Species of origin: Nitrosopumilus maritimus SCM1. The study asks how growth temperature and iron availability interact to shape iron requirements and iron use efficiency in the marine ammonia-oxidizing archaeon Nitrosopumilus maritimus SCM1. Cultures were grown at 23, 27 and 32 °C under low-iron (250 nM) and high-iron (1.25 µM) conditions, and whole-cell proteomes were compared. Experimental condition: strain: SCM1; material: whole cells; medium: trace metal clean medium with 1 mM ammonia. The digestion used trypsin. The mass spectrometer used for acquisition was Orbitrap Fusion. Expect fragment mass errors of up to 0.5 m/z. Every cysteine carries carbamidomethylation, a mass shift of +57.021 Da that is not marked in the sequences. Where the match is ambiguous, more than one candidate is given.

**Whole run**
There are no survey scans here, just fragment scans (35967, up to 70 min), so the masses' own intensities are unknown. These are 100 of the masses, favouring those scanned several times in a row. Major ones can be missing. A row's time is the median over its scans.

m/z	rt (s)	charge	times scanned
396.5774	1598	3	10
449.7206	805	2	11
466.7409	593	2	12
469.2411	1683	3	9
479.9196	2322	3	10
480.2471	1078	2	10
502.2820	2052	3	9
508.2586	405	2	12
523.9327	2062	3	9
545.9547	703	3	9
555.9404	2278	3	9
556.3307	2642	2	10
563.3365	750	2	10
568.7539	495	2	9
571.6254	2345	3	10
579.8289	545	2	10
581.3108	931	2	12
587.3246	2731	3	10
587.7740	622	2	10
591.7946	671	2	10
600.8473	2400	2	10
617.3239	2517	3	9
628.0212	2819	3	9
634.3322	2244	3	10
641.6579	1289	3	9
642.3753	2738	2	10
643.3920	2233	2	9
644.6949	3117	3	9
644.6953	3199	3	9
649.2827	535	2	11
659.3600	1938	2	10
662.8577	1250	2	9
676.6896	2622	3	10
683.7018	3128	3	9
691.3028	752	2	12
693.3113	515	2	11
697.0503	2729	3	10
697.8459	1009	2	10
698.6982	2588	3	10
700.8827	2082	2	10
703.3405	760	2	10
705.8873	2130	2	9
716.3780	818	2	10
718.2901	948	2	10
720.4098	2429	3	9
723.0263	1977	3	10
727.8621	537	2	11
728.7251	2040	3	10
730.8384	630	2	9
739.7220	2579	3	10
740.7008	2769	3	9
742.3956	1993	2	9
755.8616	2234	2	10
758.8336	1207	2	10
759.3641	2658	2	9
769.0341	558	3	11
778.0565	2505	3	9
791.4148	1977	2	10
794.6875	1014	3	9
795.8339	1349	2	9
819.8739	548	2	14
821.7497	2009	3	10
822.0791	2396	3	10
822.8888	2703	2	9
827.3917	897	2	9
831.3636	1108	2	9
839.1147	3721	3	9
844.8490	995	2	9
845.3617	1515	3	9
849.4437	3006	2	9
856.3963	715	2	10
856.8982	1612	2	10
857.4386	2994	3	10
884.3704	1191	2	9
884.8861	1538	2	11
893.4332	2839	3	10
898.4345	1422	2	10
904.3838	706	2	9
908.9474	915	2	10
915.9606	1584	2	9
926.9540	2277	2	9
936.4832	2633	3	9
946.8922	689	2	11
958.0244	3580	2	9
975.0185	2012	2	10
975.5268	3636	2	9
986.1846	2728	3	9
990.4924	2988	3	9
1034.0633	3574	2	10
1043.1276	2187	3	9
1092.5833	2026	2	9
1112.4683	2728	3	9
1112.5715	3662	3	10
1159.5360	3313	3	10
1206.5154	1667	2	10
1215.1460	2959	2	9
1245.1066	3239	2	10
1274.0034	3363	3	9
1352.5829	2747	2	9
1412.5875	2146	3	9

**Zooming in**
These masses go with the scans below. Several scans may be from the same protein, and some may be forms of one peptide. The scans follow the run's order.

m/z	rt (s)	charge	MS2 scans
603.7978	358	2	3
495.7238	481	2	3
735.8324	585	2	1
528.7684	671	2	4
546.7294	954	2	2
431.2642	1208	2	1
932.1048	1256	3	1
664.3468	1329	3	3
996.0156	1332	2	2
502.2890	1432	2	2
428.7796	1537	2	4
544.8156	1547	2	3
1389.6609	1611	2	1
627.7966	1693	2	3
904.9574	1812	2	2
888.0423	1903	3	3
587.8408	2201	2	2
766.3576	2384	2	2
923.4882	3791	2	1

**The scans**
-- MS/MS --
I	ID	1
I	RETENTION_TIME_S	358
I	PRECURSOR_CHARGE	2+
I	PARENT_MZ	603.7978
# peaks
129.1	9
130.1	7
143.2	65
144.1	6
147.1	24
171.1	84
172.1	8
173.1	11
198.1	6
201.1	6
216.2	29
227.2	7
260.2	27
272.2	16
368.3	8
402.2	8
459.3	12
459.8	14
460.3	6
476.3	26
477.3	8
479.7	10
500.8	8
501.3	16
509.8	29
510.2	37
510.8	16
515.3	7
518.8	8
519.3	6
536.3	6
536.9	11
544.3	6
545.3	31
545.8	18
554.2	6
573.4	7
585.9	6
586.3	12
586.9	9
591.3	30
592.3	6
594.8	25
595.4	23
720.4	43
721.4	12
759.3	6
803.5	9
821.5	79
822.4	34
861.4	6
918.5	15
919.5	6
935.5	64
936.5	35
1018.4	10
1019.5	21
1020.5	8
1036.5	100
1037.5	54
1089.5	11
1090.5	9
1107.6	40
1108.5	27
Candidates, best first:
  VATNTEDSEIK, probability 99%
Interpreted peaks: y1-H2O (129.1), a2 (143.2), y1 (147.1), b2 (171.1), y2 (260.2), b3 (272.2), b4-H2O (368.3), y7-H2O++ (402.2), y4-NH3 or y8-H2O++ (459.3), y4 (476.3), y4 13C (477.3), y9-H2O++ (509.8), y9++ (518.8), y10++ (554.2), y5-H2O (573.4), y5 (591.3), y5 13C (592.3), precursor-H2O++ (594.8), y6 (720.4), y6 13C (721.4), y7-H2O (803.5), y7 (821.5), y7 13C (822.4), y8-NH3 (918.5), y8 (935.5), y8 13C (936.5), y9-H2O (1018.4), y9-NH3 (1019.5), y9-NH3 13C (1020.5), y9 (1036.5), y9 13C (1037.5), y10-H2O (1089.5), y10 (1107.6), y10 13C (1108.5)

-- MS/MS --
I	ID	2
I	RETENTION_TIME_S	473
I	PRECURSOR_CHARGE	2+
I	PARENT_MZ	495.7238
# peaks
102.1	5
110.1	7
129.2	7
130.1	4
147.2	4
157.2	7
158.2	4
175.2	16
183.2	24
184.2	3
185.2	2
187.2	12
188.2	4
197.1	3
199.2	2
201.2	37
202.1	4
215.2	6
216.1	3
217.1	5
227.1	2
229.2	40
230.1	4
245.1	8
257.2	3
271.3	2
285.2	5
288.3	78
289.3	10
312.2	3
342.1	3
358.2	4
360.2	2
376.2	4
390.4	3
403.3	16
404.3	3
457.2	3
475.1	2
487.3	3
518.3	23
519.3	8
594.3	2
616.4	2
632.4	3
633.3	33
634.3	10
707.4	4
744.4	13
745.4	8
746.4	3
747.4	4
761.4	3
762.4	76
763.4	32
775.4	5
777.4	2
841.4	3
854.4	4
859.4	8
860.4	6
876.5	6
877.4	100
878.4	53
Candidates, best first:
  LDEDDDLR, probability 99%
Interpreted peaks: y1-H2O (157.2), y1 (175.2), a2 (201.2), b2 (229.2), y2-NH3 (271.3), y2 (288.3), b3 (358.2), y3 (403.3), y3 13C (404.3), y4 (518.3), y4 13C (519.3), y5-NH3 (616.4), y5 (633.3), y5 13C (634.3), y6-H2O (744.4), y6 (762.4), y6 13C (763.4), y7-H2O (859.4), y7 (877.4), y7 13C (878.4)

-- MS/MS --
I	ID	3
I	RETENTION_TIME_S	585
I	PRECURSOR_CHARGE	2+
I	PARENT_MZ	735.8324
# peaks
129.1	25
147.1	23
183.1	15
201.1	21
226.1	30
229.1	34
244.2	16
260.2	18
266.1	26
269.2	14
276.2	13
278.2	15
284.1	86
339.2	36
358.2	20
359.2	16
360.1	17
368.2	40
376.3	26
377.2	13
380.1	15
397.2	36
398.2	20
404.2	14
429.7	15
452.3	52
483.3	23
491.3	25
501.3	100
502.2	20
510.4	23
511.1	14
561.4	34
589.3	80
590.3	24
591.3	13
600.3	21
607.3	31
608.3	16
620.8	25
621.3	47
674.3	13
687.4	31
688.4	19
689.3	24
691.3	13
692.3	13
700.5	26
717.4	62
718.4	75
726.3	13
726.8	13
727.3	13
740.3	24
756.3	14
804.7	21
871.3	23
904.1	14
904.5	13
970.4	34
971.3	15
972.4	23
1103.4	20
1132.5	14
Candidates, best first:
  MVHMEQDVPPCK, probability 98%
Interpreted peaks: y1-H2O (129.1), y1 (147.1), y6++ (358.2), b3 (368.2), y3 (404.2), y4-H2O (483.3), y4 (501.3), y4 13C (502.2), y5 (600.3), y10++ (620.8), precursor-H2O++ (726.8), b6 (756.3), b7 (871.3), b8 (970.4), b8 13C (971.3), y8 (972.4), y9 (1103.4)

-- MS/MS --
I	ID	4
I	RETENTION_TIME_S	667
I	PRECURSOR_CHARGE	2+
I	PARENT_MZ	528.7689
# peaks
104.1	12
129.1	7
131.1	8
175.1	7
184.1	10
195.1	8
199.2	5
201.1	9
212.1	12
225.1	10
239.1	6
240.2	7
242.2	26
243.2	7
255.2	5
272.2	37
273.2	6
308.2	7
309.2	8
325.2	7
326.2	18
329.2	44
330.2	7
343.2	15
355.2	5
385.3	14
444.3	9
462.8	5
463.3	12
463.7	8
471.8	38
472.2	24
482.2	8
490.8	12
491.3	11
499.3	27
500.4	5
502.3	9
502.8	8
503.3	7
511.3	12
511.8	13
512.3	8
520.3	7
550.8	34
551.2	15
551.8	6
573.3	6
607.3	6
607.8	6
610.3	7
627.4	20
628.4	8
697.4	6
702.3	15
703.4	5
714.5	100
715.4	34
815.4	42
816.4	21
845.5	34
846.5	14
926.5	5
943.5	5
Candidates, best first:
  NPMSQNLPR, probability 99%
Interpreted peaks: imm(M) (104.1), y1 (175.1), a2 (184.1), b2-NH3 (195.1), b2 (212.1), y2-NH3 (255.2), y2 (272.2), b3-H2O (325.2), b3-NH3 (326.2), b3 (343.2), y3 (385.3), y8++ (471.8), y4-NH3 (482.2), y4 (499.3), y4 13C (500.4), y5-NH3 (610.3), y5 (627.4), y5 13C (628.4), y6-NH3 (697.4), y6 (714.5), y6 13C (715.4), y7 (845.5), y7 13C (846.5)

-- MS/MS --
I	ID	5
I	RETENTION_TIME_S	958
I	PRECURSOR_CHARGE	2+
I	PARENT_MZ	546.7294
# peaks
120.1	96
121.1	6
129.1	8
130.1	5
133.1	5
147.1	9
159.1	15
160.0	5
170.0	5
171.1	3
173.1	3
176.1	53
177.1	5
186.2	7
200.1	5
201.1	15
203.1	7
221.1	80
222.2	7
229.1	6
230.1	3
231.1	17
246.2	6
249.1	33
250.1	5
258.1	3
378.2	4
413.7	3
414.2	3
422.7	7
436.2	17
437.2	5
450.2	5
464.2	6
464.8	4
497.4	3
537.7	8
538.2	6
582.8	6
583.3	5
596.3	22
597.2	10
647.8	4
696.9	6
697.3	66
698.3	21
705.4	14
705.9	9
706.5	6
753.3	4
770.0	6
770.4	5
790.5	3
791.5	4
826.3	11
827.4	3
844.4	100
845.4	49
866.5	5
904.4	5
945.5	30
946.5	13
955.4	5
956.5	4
Candidates, best first:
  FTFTCCEK, probability 99%
Interpreted peaks: y1-H2O (129.1), y1 (147.1), a2 (221.1), b2-H2O (231.1), b2 (249.1), y2-H2O (258.1), b3-H2O (378.2), y6++ (422.7), y3 (436.2), y3 13C (437.2), b4 (497.4), precursor-H2O++ (537.7), y4 (596.3), y4 13C (597.2), y5 (697.3), y5 13C (698.3), y6-H2O (826.3), y6 (844.4), y6 13C (845.4), y7 (945.5), y7 13C (946.5)

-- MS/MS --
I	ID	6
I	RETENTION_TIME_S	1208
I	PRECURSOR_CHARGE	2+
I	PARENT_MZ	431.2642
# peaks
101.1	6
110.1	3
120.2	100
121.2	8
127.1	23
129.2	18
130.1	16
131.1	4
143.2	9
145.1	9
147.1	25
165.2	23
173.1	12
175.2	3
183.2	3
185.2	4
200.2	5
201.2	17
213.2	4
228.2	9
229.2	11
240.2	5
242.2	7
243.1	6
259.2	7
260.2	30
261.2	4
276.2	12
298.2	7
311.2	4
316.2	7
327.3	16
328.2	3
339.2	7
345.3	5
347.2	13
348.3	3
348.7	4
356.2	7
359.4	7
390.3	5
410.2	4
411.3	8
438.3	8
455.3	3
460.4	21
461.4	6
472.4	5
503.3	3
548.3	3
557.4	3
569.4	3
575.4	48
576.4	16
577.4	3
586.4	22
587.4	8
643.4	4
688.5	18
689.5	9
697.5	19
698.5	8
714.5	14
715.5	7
Candidates, best first:
  FQNLVLK, probability 99%
Interpreted peaks: y1-H2O (129.2), y1 (147.1), y2-H2O (242.2), b2-NH3 (259.2), y2 (260.2), b2 (276.2), y3 (359.4), b3 (390.3), y4-NH3 (455.3), y4 (472.4), b4 (503.3), y5-NH3 (569.4), y5 (586.4), y5 13C (587.4), b6-H2O or y6-NH3 (697.5), y6 (714.5)

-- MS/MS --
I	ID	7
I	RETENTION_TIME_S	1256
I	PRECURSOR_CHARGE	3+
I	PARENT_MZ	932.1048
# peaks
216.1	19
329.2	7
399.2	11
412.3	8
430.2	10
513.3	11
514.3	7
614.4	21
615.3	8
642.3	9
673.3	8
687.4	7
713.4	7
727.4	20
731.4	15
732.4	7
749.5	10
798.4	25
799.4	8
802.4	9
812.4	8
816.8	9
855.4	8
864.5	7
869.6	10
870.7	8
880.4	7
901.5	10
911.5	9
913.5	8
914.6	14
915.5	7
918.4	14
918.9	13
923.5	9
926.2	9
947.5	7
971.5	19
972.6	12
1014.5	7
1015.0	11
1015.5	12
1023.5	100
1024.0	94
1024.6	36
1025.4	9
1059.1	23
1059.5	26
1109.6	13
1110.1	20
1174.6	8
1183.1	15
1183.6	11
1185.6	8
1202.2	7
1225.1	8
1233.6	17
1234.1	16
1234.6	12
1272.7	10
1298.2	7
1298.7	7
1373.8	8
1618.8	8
Candidates, best first:
  SGALTM[+15.9949]TAPIGCSGTTSCNLALTNSHR, probability 99%
Interpreted peaks: b3 (216.1), b4 (329.2), y3 (399.2), b5-H2O (412.3), b5 (430.2), y4 (513.3), y5 (614.4), y5 13C (615.3), y12++ (687.4), y6 (727.4), b8-H2O (731.4), b8-H2O 13C (732.4), b8 (749.5), y7 (798.4), y7 13C (799.4), y8 (911.5), y17++ (918.4), precursor-H2O+++ (926.2), y19-H2O++ (1014.5), y19++ (1023.5), y20++ (1059.1), y21++ (1109.6), y22++ (1183.1), y10 (1185.6), y23++ (1233.6), y11 (1272.7), y12 (1373.8), y15 (1618.8)

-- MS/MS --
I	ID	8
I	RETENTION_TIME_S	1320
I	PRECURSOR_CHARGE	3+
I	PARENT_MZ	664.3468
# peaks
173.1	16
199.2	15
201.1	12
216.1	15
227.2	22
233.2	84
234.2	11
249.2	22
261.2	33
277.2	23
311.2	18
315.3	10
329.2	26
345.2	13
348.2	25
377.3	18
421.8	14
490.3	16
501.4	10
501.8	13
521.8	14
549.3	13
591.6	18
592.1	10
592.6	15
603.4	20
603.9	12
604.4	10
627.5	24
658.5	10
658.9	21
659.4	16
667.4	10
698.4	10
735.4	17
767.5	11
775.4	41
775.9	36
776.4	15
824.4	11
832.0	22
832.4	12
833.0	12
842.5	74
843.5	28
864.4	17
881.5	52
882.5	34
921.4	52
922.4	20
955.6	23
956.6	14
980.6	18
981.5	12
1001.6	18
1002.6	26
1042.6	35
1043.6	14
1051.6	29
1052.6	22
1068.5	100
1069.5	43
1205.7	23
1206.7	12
Candidates, best first:
  LSQLSEQYSIGSAHITTR, probability 99%
Interpreted peaks: a2 (173.1), b2 (201.1), b3-H2O (311.2), b3 (329.2), y3 (377.3), y8++ (421.8), y4 (490.3), a5 (501.4), y10++ (521.8), y11++ (603.4), y5 (627.5), y12++ (667.4), y6 (698.4), y7-H2O (767.5), y14++ (775.4), y15++ (832.0), y8 (842.5), y8 13C (843.5), y9 (955.6), y9 13C (956.6), y10 (1042.6), y10 13C (1043.6), y11 (1205.7)

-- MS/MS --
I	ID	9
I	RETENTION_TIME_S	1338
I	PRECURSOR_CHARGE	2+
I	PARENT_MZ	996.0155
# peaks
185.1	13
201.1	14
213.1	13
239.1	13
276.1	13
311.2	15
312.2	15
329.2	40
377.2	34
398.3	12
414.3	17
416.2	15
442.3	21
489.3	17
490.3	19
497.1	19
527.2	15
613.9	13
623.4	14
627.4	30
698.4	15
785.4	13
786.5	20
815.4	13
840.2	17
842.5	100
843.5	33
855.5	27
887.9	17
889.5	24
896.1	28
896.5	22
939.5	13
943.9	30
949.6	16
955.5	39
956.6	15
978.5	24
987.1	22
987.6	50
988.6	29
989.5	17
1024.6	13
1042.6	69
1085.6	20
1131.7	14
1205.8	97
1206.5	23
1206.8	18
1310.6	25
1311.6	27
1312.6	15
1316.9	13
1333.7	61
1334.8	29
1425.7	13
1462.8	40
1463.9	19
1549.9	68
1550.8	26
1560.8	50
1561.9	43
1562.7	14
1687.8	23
Same neutral mass as scan 8, at another charge and at about the same time. The peaks in common include scan 8's y3, y4, y5, y6, y8, y9, y10 and y11.
Candidates, best first:
  LSQLSEQYSIGSAHITTR, probability 99%
Interpreted peaks: b2 (201.1), y2 (276.1), b3-H2O (311.2), b3 (329.2), y3 (377.2), a4 (414.3), b4 (442.3), y4 (490.3), y5 (627.4), y6 (698.4), y7 (785.4), b7 (786.5), y8 (842.5), y8 13C (843.5), y16++ (896.1), y17++ (939.5), b8 (949.6), y9 (955.5), y9 13C (956.6), precursor-H2O++ (987.1), y10-H2O (1024.6), y10 (1042.6), b10-H2O (1131.7), y11 (1205.8), y12 (1333.7), y12 13C (1334.8), y13 (1462.8), y13 13C (1463.9), y14 (1549.9), y14 13C (1550.8)

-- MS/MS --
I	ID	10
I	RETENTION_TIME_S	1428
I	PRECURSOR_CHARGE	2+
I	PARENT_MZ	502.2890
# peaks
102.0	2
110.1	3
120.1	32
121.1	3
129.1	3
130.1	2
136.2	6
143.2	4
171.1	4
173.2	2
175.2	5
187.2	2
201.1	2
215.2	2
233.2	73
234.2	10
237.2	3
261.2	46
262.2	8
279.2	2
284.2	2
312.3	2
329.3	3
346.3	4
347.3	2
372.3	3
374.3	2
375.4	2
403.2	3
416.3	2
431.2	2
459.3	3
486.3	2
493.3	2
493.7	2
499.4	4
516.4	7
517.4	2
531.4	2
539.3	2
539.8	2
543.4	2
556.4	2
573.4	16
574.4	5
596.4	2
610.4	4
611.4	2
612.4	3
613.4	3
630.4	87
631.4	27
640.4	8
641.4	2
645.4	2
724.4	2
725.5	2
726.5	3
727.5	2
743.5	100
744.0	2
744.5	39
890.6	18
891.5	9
Candidates, best first:
  IFLGGGLGNR, probability 99%
Interpreted peaks: imm(F) (120.1), y1 (175.2), a2 (233.2), b2 (261.2), y3-NH3 (329.3), y3 (346.3), y8++ (372.3), y4 (459.3), y5-NH3 (499.4), y5 (516.4), y6 (573.4), y6 13C (574.4), y7-H2O (612.4), y7-NH3 (613.4), y7 (630.4), y7 13C (631.4), b7-H2O (640.4), b7-H2O 13C (641.4), y8-NH3 (726.5), y8 (743.5), y9 (890.6), y9 13C (891.5)

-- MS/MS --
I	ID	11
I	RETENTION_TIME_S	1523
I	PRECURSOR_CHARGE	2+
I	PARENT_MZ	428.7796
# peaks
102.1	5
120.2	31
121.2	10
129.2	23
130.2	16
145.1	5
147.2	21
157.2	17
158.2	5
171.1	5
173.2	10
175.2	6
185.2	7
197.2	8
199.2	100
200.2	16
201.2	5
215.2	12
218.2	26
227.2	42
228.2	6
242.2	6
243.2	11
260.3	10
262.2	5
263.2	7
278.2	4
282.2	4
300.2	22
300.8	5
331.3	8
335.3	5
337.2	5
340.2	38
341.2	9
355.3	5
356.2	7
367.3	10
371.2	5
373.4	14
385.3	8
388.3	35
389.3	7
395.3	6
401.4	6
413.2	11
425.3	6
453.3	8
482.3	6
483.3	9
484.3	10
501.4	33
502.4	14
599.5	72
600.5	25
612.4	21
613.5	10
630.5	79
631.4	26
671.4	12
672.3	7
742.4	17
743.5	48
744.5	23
Candidates, best first:
  LLEIGLAK, probability 99%
Interpreted peaks: y1-H2O (129.2), y1 (147.2), a2 (199.2), y2 (218.2), b2 (227.2), y3 (331.3), b3 (356.2), y4-NH3 (371.2), y4 (388.3), y4 13C (389.3), y5 (501.4), y5 13C (502.4), y6-H2O (612.4), y6 (630.5), y6 13C (631.4), y7 (743.5), y7 13C (744.5)

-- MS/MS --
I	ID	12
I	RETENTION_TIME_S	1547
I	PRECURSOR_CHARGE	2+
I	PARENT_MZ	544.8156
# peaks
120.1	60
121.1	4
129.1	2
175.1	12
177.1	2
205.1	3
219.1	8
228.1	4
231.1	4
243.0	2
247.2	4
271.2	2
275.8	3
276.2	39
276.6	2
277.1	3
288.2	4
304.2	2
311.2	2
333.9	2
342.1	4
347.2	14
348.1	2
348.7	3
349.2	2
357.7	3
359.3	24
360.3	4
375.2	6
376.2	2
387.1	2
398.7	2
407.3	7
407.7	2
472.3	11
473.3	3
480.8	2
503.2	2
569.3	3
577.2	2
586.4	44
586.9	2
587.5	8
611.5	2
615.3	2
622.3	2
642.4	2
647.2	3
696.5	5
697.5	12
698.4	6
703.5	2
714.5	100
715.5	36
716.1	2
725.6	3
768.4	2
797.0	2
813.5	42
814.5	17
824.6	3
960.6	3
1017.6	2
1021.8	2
Candidates, best first:
  AGFVQNIALR, probability 99%
Interpreted peaks: imm(F) (120.1), b2 (129.1), y1 (175.1), b3 (276.2), y2 (288.2), a4 (347.2), y6++ (357.7), y3 (359.3), y3 13C (360.3), b4 (375.2), b4 13C (376.2), y7++ (407.3), y4 (472.3), y4 13C (473.3), y5-NH3 (569.3), y5 (586.4), y6-H2O (696.5), y6-NH3 (697.5), y6-NH3 13C (698.4), y6 (714.5), y6 13C (715.5), y7 (813.5), y7 13C (814.5), y8 (960.6)

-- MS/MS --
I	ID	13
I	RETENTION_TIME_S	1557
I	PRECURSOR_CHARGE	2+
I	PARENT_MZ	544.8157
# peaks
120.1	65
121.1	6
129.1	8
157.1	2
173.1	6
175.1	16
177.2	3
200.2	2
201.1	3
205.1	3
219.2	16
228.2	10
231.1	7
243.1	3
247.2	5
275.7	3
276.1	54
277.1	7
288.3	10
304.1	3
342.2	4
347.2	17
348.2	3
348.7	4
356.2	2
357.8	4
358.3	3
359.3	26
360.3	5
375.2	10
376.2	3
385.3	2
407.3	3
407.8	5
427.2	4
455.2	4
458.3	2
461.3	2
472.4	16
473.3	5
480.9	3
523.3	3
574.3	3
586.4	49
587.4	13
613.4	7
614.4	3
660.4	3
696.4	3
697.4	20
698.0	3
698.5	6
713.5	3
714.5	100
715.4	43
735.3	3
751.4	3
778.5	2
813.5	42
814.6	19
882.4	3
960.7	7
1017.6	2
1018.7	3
The same precursor as scan 12 and at about the same time. The peaks in common include scan 12's y3, y4, y5, y6, y6++, y7, y7++ and y8.
Candidates, best first:
  AGFVQNIALR, probability 99%
Interpreted peaks: imm(F) (120.1), b2 (129.1), y1-H2O (157.1), y1 (175.1), b3 (276.1), y2 (288.3), y3-NH3 (342.2), a4 (347.2), y6++ (357.8), y3 (359.3), y3 13C (360.3), b4 (375.2), b4 13C (376.2), y7++ (407.3), y4-NH3 (455.2), y4 (472.4), y4 13C (473.3), y8++ (480.9), y5 (586.4), y5 13C (587.4), y6-H2O (696.4), y6-NH3 (697.4), b7-NH3 (713.5), y6 (714.5), y6 13C (715.4), y7 (813.5), y7 13C (814.6), y8 (960.7), y9 (1017.6)

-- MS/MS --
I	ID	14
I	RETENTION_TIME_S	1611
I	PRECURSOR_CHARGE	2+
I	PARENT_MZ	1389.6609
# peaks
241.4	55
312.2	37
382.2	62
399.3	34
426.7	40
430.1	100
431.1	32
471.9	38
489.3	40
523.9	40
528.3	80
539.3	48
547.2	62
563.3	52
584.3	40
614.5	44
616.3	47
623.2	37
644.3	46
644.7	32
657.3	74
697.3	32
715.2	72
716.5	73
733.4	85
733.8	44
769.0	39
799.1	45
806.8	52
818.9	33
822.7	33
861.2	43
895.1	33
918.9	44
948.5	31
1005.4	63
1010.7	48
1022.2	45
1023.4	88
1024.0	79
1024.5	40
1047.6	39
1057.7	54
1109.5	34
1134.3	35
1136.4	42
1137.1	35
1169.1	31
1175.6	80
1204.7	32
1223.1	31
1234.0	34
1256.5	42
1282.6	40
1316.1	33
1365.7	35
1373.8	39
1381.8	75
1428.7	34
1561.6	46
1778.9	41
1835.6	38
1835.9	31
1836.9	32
Against scan 7, the neutral mass is about 15.99 Da lighter. The peaks in common include scan 7's b5, y3, y5, y12, y19++ and y21++. Shifted by that mass: that scan's b8 to 733.4.
Candidates, best first:
  SGALTMTAPIGCSGTTSCNLALTNSHR, probability 90%
Interpreted peaks: y2 (312.2), y3 (399.3), b5 (430.1), b5 13C (431.1), y5 (614.5), b7-H2O (644.3), b8 (733.4), y19++ (1023.4), y21++ (1109.5), y12 (1373.8), y16 (1778.9), y17 (1835.6)

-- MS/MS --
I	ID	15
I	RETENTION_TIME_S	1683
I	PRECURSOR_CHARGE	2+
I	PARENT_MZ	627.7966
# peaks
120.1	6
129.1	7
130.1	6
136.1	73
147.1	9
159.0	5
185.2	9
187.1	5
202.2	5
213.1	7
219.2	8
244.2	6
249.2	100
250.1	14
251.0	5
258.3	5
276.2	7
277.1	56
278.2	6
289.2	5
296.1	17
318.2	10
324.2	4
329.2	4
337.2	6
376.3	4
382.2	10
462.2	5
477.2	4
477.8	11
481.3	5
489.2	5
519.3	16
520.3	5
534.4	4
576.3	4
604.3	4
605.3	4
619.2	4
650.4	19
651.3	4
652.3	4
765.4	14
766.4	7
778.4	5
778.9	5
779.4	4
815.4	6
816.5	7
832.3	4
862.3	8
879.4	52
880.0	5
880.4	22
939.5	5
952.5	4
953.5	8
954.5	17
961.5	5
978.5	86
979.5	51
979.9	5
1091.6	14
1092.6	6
Candidates, best first:
  YLVNDMGWEK, probability 99%
Interpreted peaks: y1-H2O (129.1), y1 (147.1), a2 (249.2), y2-H2O (258.3), y2 (276.2), b2 (277.1), b3 (376.3), y4 (519.3), y4 13C (520.3), b5 (605.3), y5 (650.4), y5 13C (651.3), y6 (765.4), y6 13C (766.4), y7-NH3 (862.3), y7 (879.4), y8 (978.5), y9 (1091.6), y9 13C (1092.6)

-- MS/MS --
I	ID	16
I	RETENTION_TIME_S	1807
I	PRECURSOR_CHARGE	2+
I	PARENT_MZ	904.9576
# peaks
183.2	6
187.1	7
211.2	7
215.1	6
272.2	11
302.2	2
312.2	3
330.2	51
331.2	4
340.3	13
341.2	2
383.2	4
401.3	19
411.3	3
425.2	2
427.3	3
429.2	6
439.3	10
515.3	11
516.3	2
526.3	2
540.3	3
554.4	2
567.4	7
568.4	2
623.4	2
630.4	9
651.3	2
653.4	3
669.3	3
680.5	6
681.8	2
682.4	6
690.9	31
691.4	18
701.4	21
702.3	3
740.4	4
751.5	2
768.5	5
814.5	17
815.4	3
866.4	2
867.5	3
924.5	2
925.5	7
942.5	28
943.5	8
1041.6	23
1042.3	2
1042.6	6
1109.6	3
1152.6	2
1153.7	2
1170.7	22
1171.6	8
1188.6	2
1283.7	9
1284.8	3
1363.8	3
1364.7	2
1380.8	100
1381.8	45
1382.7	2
Candidates, best first:
  VDDVPLEVQIADNEPR, probability 99%
Interpreted peaks: a2 (187.1), b2 (215.1), y2 (272.2), a3 (302.2), b3-H2O (312.2), b3 (330.2), y3-H2O (383.2), y3 (401.3), b4-H2O (411.3), b4 (429.2), y4 (515.3), y4 13C (516.3), b5 (526.3), y5 (630.4), y12++ (690.9), y6 (701.4), y6 13C (702.3), b7 (768.5), y7 (814.5), y7 13C (815.4), b8 (867.5), y8-H2O (924.5), y8-NH3 (925.5), y8 (942.5), y8 13C (943.5), y9 (1041.6), y10-H2O (1152.6), y10 (1170.7), y10 13C (1171.6), y11 (1283.7), y11 13C (1284.8), y12-NH3 (1363.8), y12-NH3 13C (1364.7), y12 (1380.8), y12 13C (1381.8)

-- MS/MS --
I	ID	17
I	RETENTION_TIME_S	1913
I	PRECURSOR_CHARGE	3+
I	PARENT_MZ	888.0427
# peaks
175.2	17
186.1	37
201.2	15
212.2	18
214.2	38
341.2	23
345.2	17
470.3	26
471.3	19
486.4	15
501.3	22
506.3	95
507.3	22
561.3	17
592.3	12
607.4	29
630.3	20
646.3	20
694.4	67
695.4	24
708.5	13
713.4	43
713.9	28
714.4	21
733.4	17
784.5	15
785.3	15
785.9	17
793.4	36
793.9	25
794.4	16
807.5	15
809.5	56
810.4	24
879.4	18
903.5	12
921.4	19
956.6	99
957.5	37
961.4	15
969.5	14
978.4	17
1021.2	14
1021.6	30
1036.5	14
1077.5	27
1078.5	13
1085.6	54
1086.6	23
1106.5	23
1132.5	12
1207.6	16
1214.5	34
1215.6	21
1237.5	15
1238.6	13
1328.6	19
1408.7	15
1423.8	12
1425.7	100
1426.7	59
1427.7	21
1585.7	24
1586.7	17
Candidates, best first:
  NVMCSPMTGVCPNEEFDSTPYAR, probability 99%
Interpreted peaks: y1 (175.2), a2 (186.1), b2 (214.2), b3 (345.2), y4 (506.3), y4 13C (507.3), b5 (592.3), y5 (607.4), y6 (694.4), y6 13C (695.4), y12++ (713.4), y13-H2O++ (784.5), y13++ (793.4), y7 (809.5), y7 13C (810.4), b8 (921.4), y8 (956.6), y8 13C (957.5), b9-NH3 (961.4), b9 (978.4), b10 (1077.5), b10 13C (1078.5), y9 (1085.6), y9 13C (1086.6), y10 (1214.5), y10 13C (1215.6), b11 (1237.5), b11 13C (1238.6), y11 (1328.6), y12-NH3 (1408.7), y12 (1425.7), y12 13C (1426.7), y13 (1585.7), y13 13C (1586.7)

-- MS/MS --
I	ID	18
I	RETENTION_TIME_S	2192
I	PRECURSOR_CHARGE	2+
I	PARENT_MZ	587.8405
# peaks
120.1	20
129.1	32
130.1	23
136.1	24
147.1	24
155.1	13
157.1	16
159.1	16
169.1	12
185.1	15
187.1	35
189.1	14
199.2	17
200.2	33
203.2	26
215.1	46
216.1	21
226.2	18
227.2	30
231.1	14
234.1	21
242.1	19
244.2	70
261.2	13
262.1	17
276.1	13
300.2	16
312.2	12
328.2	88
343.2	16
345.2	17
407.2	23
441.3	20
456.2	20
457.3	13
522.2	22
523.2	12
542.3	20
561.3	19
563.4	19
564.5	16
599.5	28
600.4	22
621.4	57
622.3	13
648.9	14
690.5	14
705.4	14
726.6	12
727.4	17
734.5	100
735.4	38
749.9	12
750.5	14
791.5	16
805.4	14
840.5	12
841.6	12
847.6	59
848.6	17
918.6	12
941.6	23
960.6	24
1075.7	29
Candidates, best first:
  VDLLIVDYPK, probability 99%
Interpreted peaks: y1-H2O (129.1), imm(Y) (136.1), y1 (147.1), a2 (187.1), b2 (215.1), y2-H2O (226.2), y2-NH3 (227.2), y2 (244.2), a3 (300.2), b3 (328.2), y3 (407.2), b4 (441.3), y4 (522.2), y5 (621.4), y5 13C (622.3), y6 (734.5), y6 13C (735.4), b7-H2O (750.5), y7 (847.6), y7 13C (848.6), y8 (960.6), y9 (1075.7)

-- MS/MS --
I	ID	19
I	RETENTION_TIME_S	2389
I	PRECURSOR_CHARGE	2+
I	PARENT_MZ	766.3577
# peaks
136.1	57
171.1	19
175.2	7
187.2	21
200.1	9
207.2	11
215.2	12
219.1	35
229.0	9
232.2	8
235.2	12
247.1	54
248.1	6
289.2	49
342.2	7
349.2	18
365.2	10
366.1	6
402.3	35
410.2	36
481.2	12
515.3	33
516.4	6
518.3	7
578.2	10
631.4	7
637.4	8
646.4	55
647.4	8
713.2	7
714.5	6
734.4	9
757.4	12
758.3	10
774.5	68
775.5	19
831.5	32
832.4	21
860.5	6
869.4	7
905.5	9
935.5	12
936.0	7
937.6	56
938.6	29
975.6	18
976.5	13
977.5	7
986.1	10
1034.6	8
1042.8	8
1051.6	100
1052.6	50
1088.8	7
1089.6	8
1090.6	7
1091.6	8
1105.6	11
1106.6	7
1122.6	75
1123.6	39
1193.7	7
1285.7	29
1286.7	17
Candidates, best first:
  DMYANYQMLLGGR, probability 99%
Interpreted peaks: imm(Y) (136.1), y1 (175.2), y2-NH3 (215.2), a2 (219.1), b2-H2O (229.0), y2 (232.2), b2 (247.1), y3 (289.2), y4 (402.3), b3 (410.2), b4 (481.2), y5 (515.3), y5 13C (516.4), b5-NH3 (578.2), y6 (646.4), y6 13C (647.4), y7 (774.5), y7 13C (775.5), b7-NH3 (869.4), y8 (937.6), y8 13C (938.6), y9-NH3 (1034.6), y9 (1051.6), y9 13C (1052.6), y10-NH3 (1105.6), y10-NH3 13C (1106.6), y10 (1122.6), y10 13C (1123.6), y11 (1285.7), y11 13C (1286.7)

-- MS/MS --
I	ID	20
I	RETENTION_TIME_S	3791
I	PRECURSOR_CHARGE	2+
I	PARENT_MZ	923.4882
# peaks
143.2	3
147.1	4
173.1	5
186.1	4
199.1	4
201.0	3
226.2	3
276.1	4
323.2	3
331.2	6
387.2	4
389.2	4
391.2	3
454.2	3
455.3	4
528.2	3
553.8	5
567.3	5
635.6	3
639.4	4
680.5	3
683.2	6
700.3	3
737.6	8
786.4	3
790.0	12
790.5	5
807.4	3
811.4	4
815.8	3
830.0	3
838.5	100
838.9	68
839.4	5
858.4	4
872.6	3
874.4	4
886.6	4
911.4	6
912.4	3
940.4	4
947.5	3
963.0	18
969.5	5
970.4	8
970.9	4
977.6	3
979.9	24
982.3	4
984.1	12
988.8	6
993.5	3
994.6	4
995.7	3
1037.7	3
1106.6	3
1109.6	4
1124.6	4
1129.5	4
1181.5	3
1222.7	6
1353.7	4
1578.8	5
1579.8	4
Candidates, best first:
  GLPPQMIDEIISYLEK, probability 99%
Interpreted peaks: a2 (143.2), y1 (147.1), y2 (276.1), y3 (389.2), y5 (639.4), b7 (737.6), y13++ (790.0), y14++ (838.5), y8-NH3 (977.6), y8 (994.6), y8 13C (995.7), y9 (1109.6), y10 (1222.7), y11 (1353.7), y13 (1578.8), y13 13C (1579.8)

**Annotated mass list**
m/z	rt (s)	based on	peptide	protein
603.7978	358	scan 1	VATNTEDSEIK	Sulfite reductase (Ferredoxin) (A9A486)
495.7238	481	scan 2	LDEDDDLR	Sulfite reductase (Ferredoxin) (A9A486)
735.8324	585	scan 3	MVHMEQDVPPCK	DUF192 domain-containing protein (A9A3L4)
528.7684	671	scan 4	NPMSQNLPR	Sulfite reductase (Ferredoxin) (A9A486)
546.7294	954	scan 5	FTFTCCEK	Sulfite reductase (Ferredoxin) (A9A486)
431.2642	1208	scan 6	FQNLVLK	Sulfite reductase (Ferredoxin) (A9A486)
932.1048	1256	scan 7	SGALTM[+15.9949]TAPIGCSGTTSCNLALTNSHR	Sulfite reductase (Ferredoxin) (A9A486)
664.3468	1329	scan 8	LSQLSEQYSIGSAHITTR	Sulfite reductase (Ferredoxin) (A9A486)
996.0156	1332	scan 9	LSQLSEQYSIGSAHITTR	Sulfite reductase (Ferredoxin) (A9A486)
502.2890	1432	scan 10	IFLGGGLGNR	Sulfite reductase (Ferredoxin) (A9A486)
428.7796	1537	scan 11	LLEIGLAK	Sulfite reductase (Ferredoxin) (A9A486)
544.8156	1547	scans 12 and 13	AGFVQNIALR	Sulfite reductase (Ferredoxin) (A9A486)
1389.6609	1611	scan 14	SGALTMTAPIGCSGTTSCNLALTNSHR	Sulfite reductase (Ferredoxin) (A9A486)
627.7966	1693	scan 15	YLVNDMGWEK	Sulfite reductase (Ferredoxin) (A9A486)
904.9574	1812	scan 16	VDDVPLEVQIADNEPR	DUF192 domain-containing protein (A9A3L4)
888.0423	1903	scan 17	NVMCSPMTGVCPNEEFDSTPYAR	Sulfite reductase (Ferredoxin) (A9A486)
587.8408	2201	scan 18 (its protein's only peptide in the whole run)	VDLLIVDYPK	UspA domain-containing protein (A9A2F7) (rests on one peptide)
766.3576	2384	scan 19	DMYANYQMLLGGR	Sulfite reductase (Ferredoxin) (A9A486)
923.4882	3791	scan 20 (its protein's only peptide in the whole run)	GLPPQMIDEIISYLEK	Uncharacterized protein (A9A3J3) (rests on one peptide)

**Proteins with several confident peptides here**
- Scans 1, 2, 4, 5, 6, 7, 8, 9, 10, 11, 12, 13, 14, 15, 17 and 19: 13 peptides of Sulfite reductase (Ferredoxin) (Nmar_0679, A9A486). These scans cover residues 84-101, 138-160, 169-177, 181-188, 216-225, 268-284, 377-386, 400-434, 448-455, 488-500 and 547-557 of its 602 residues.
- Scans 3 and 16: 2 peptides of DUF192 domain-containing protein (Nmar_1050, A9A3L4). These scans cover residues 44-59 and 108-119 of its 163 residues.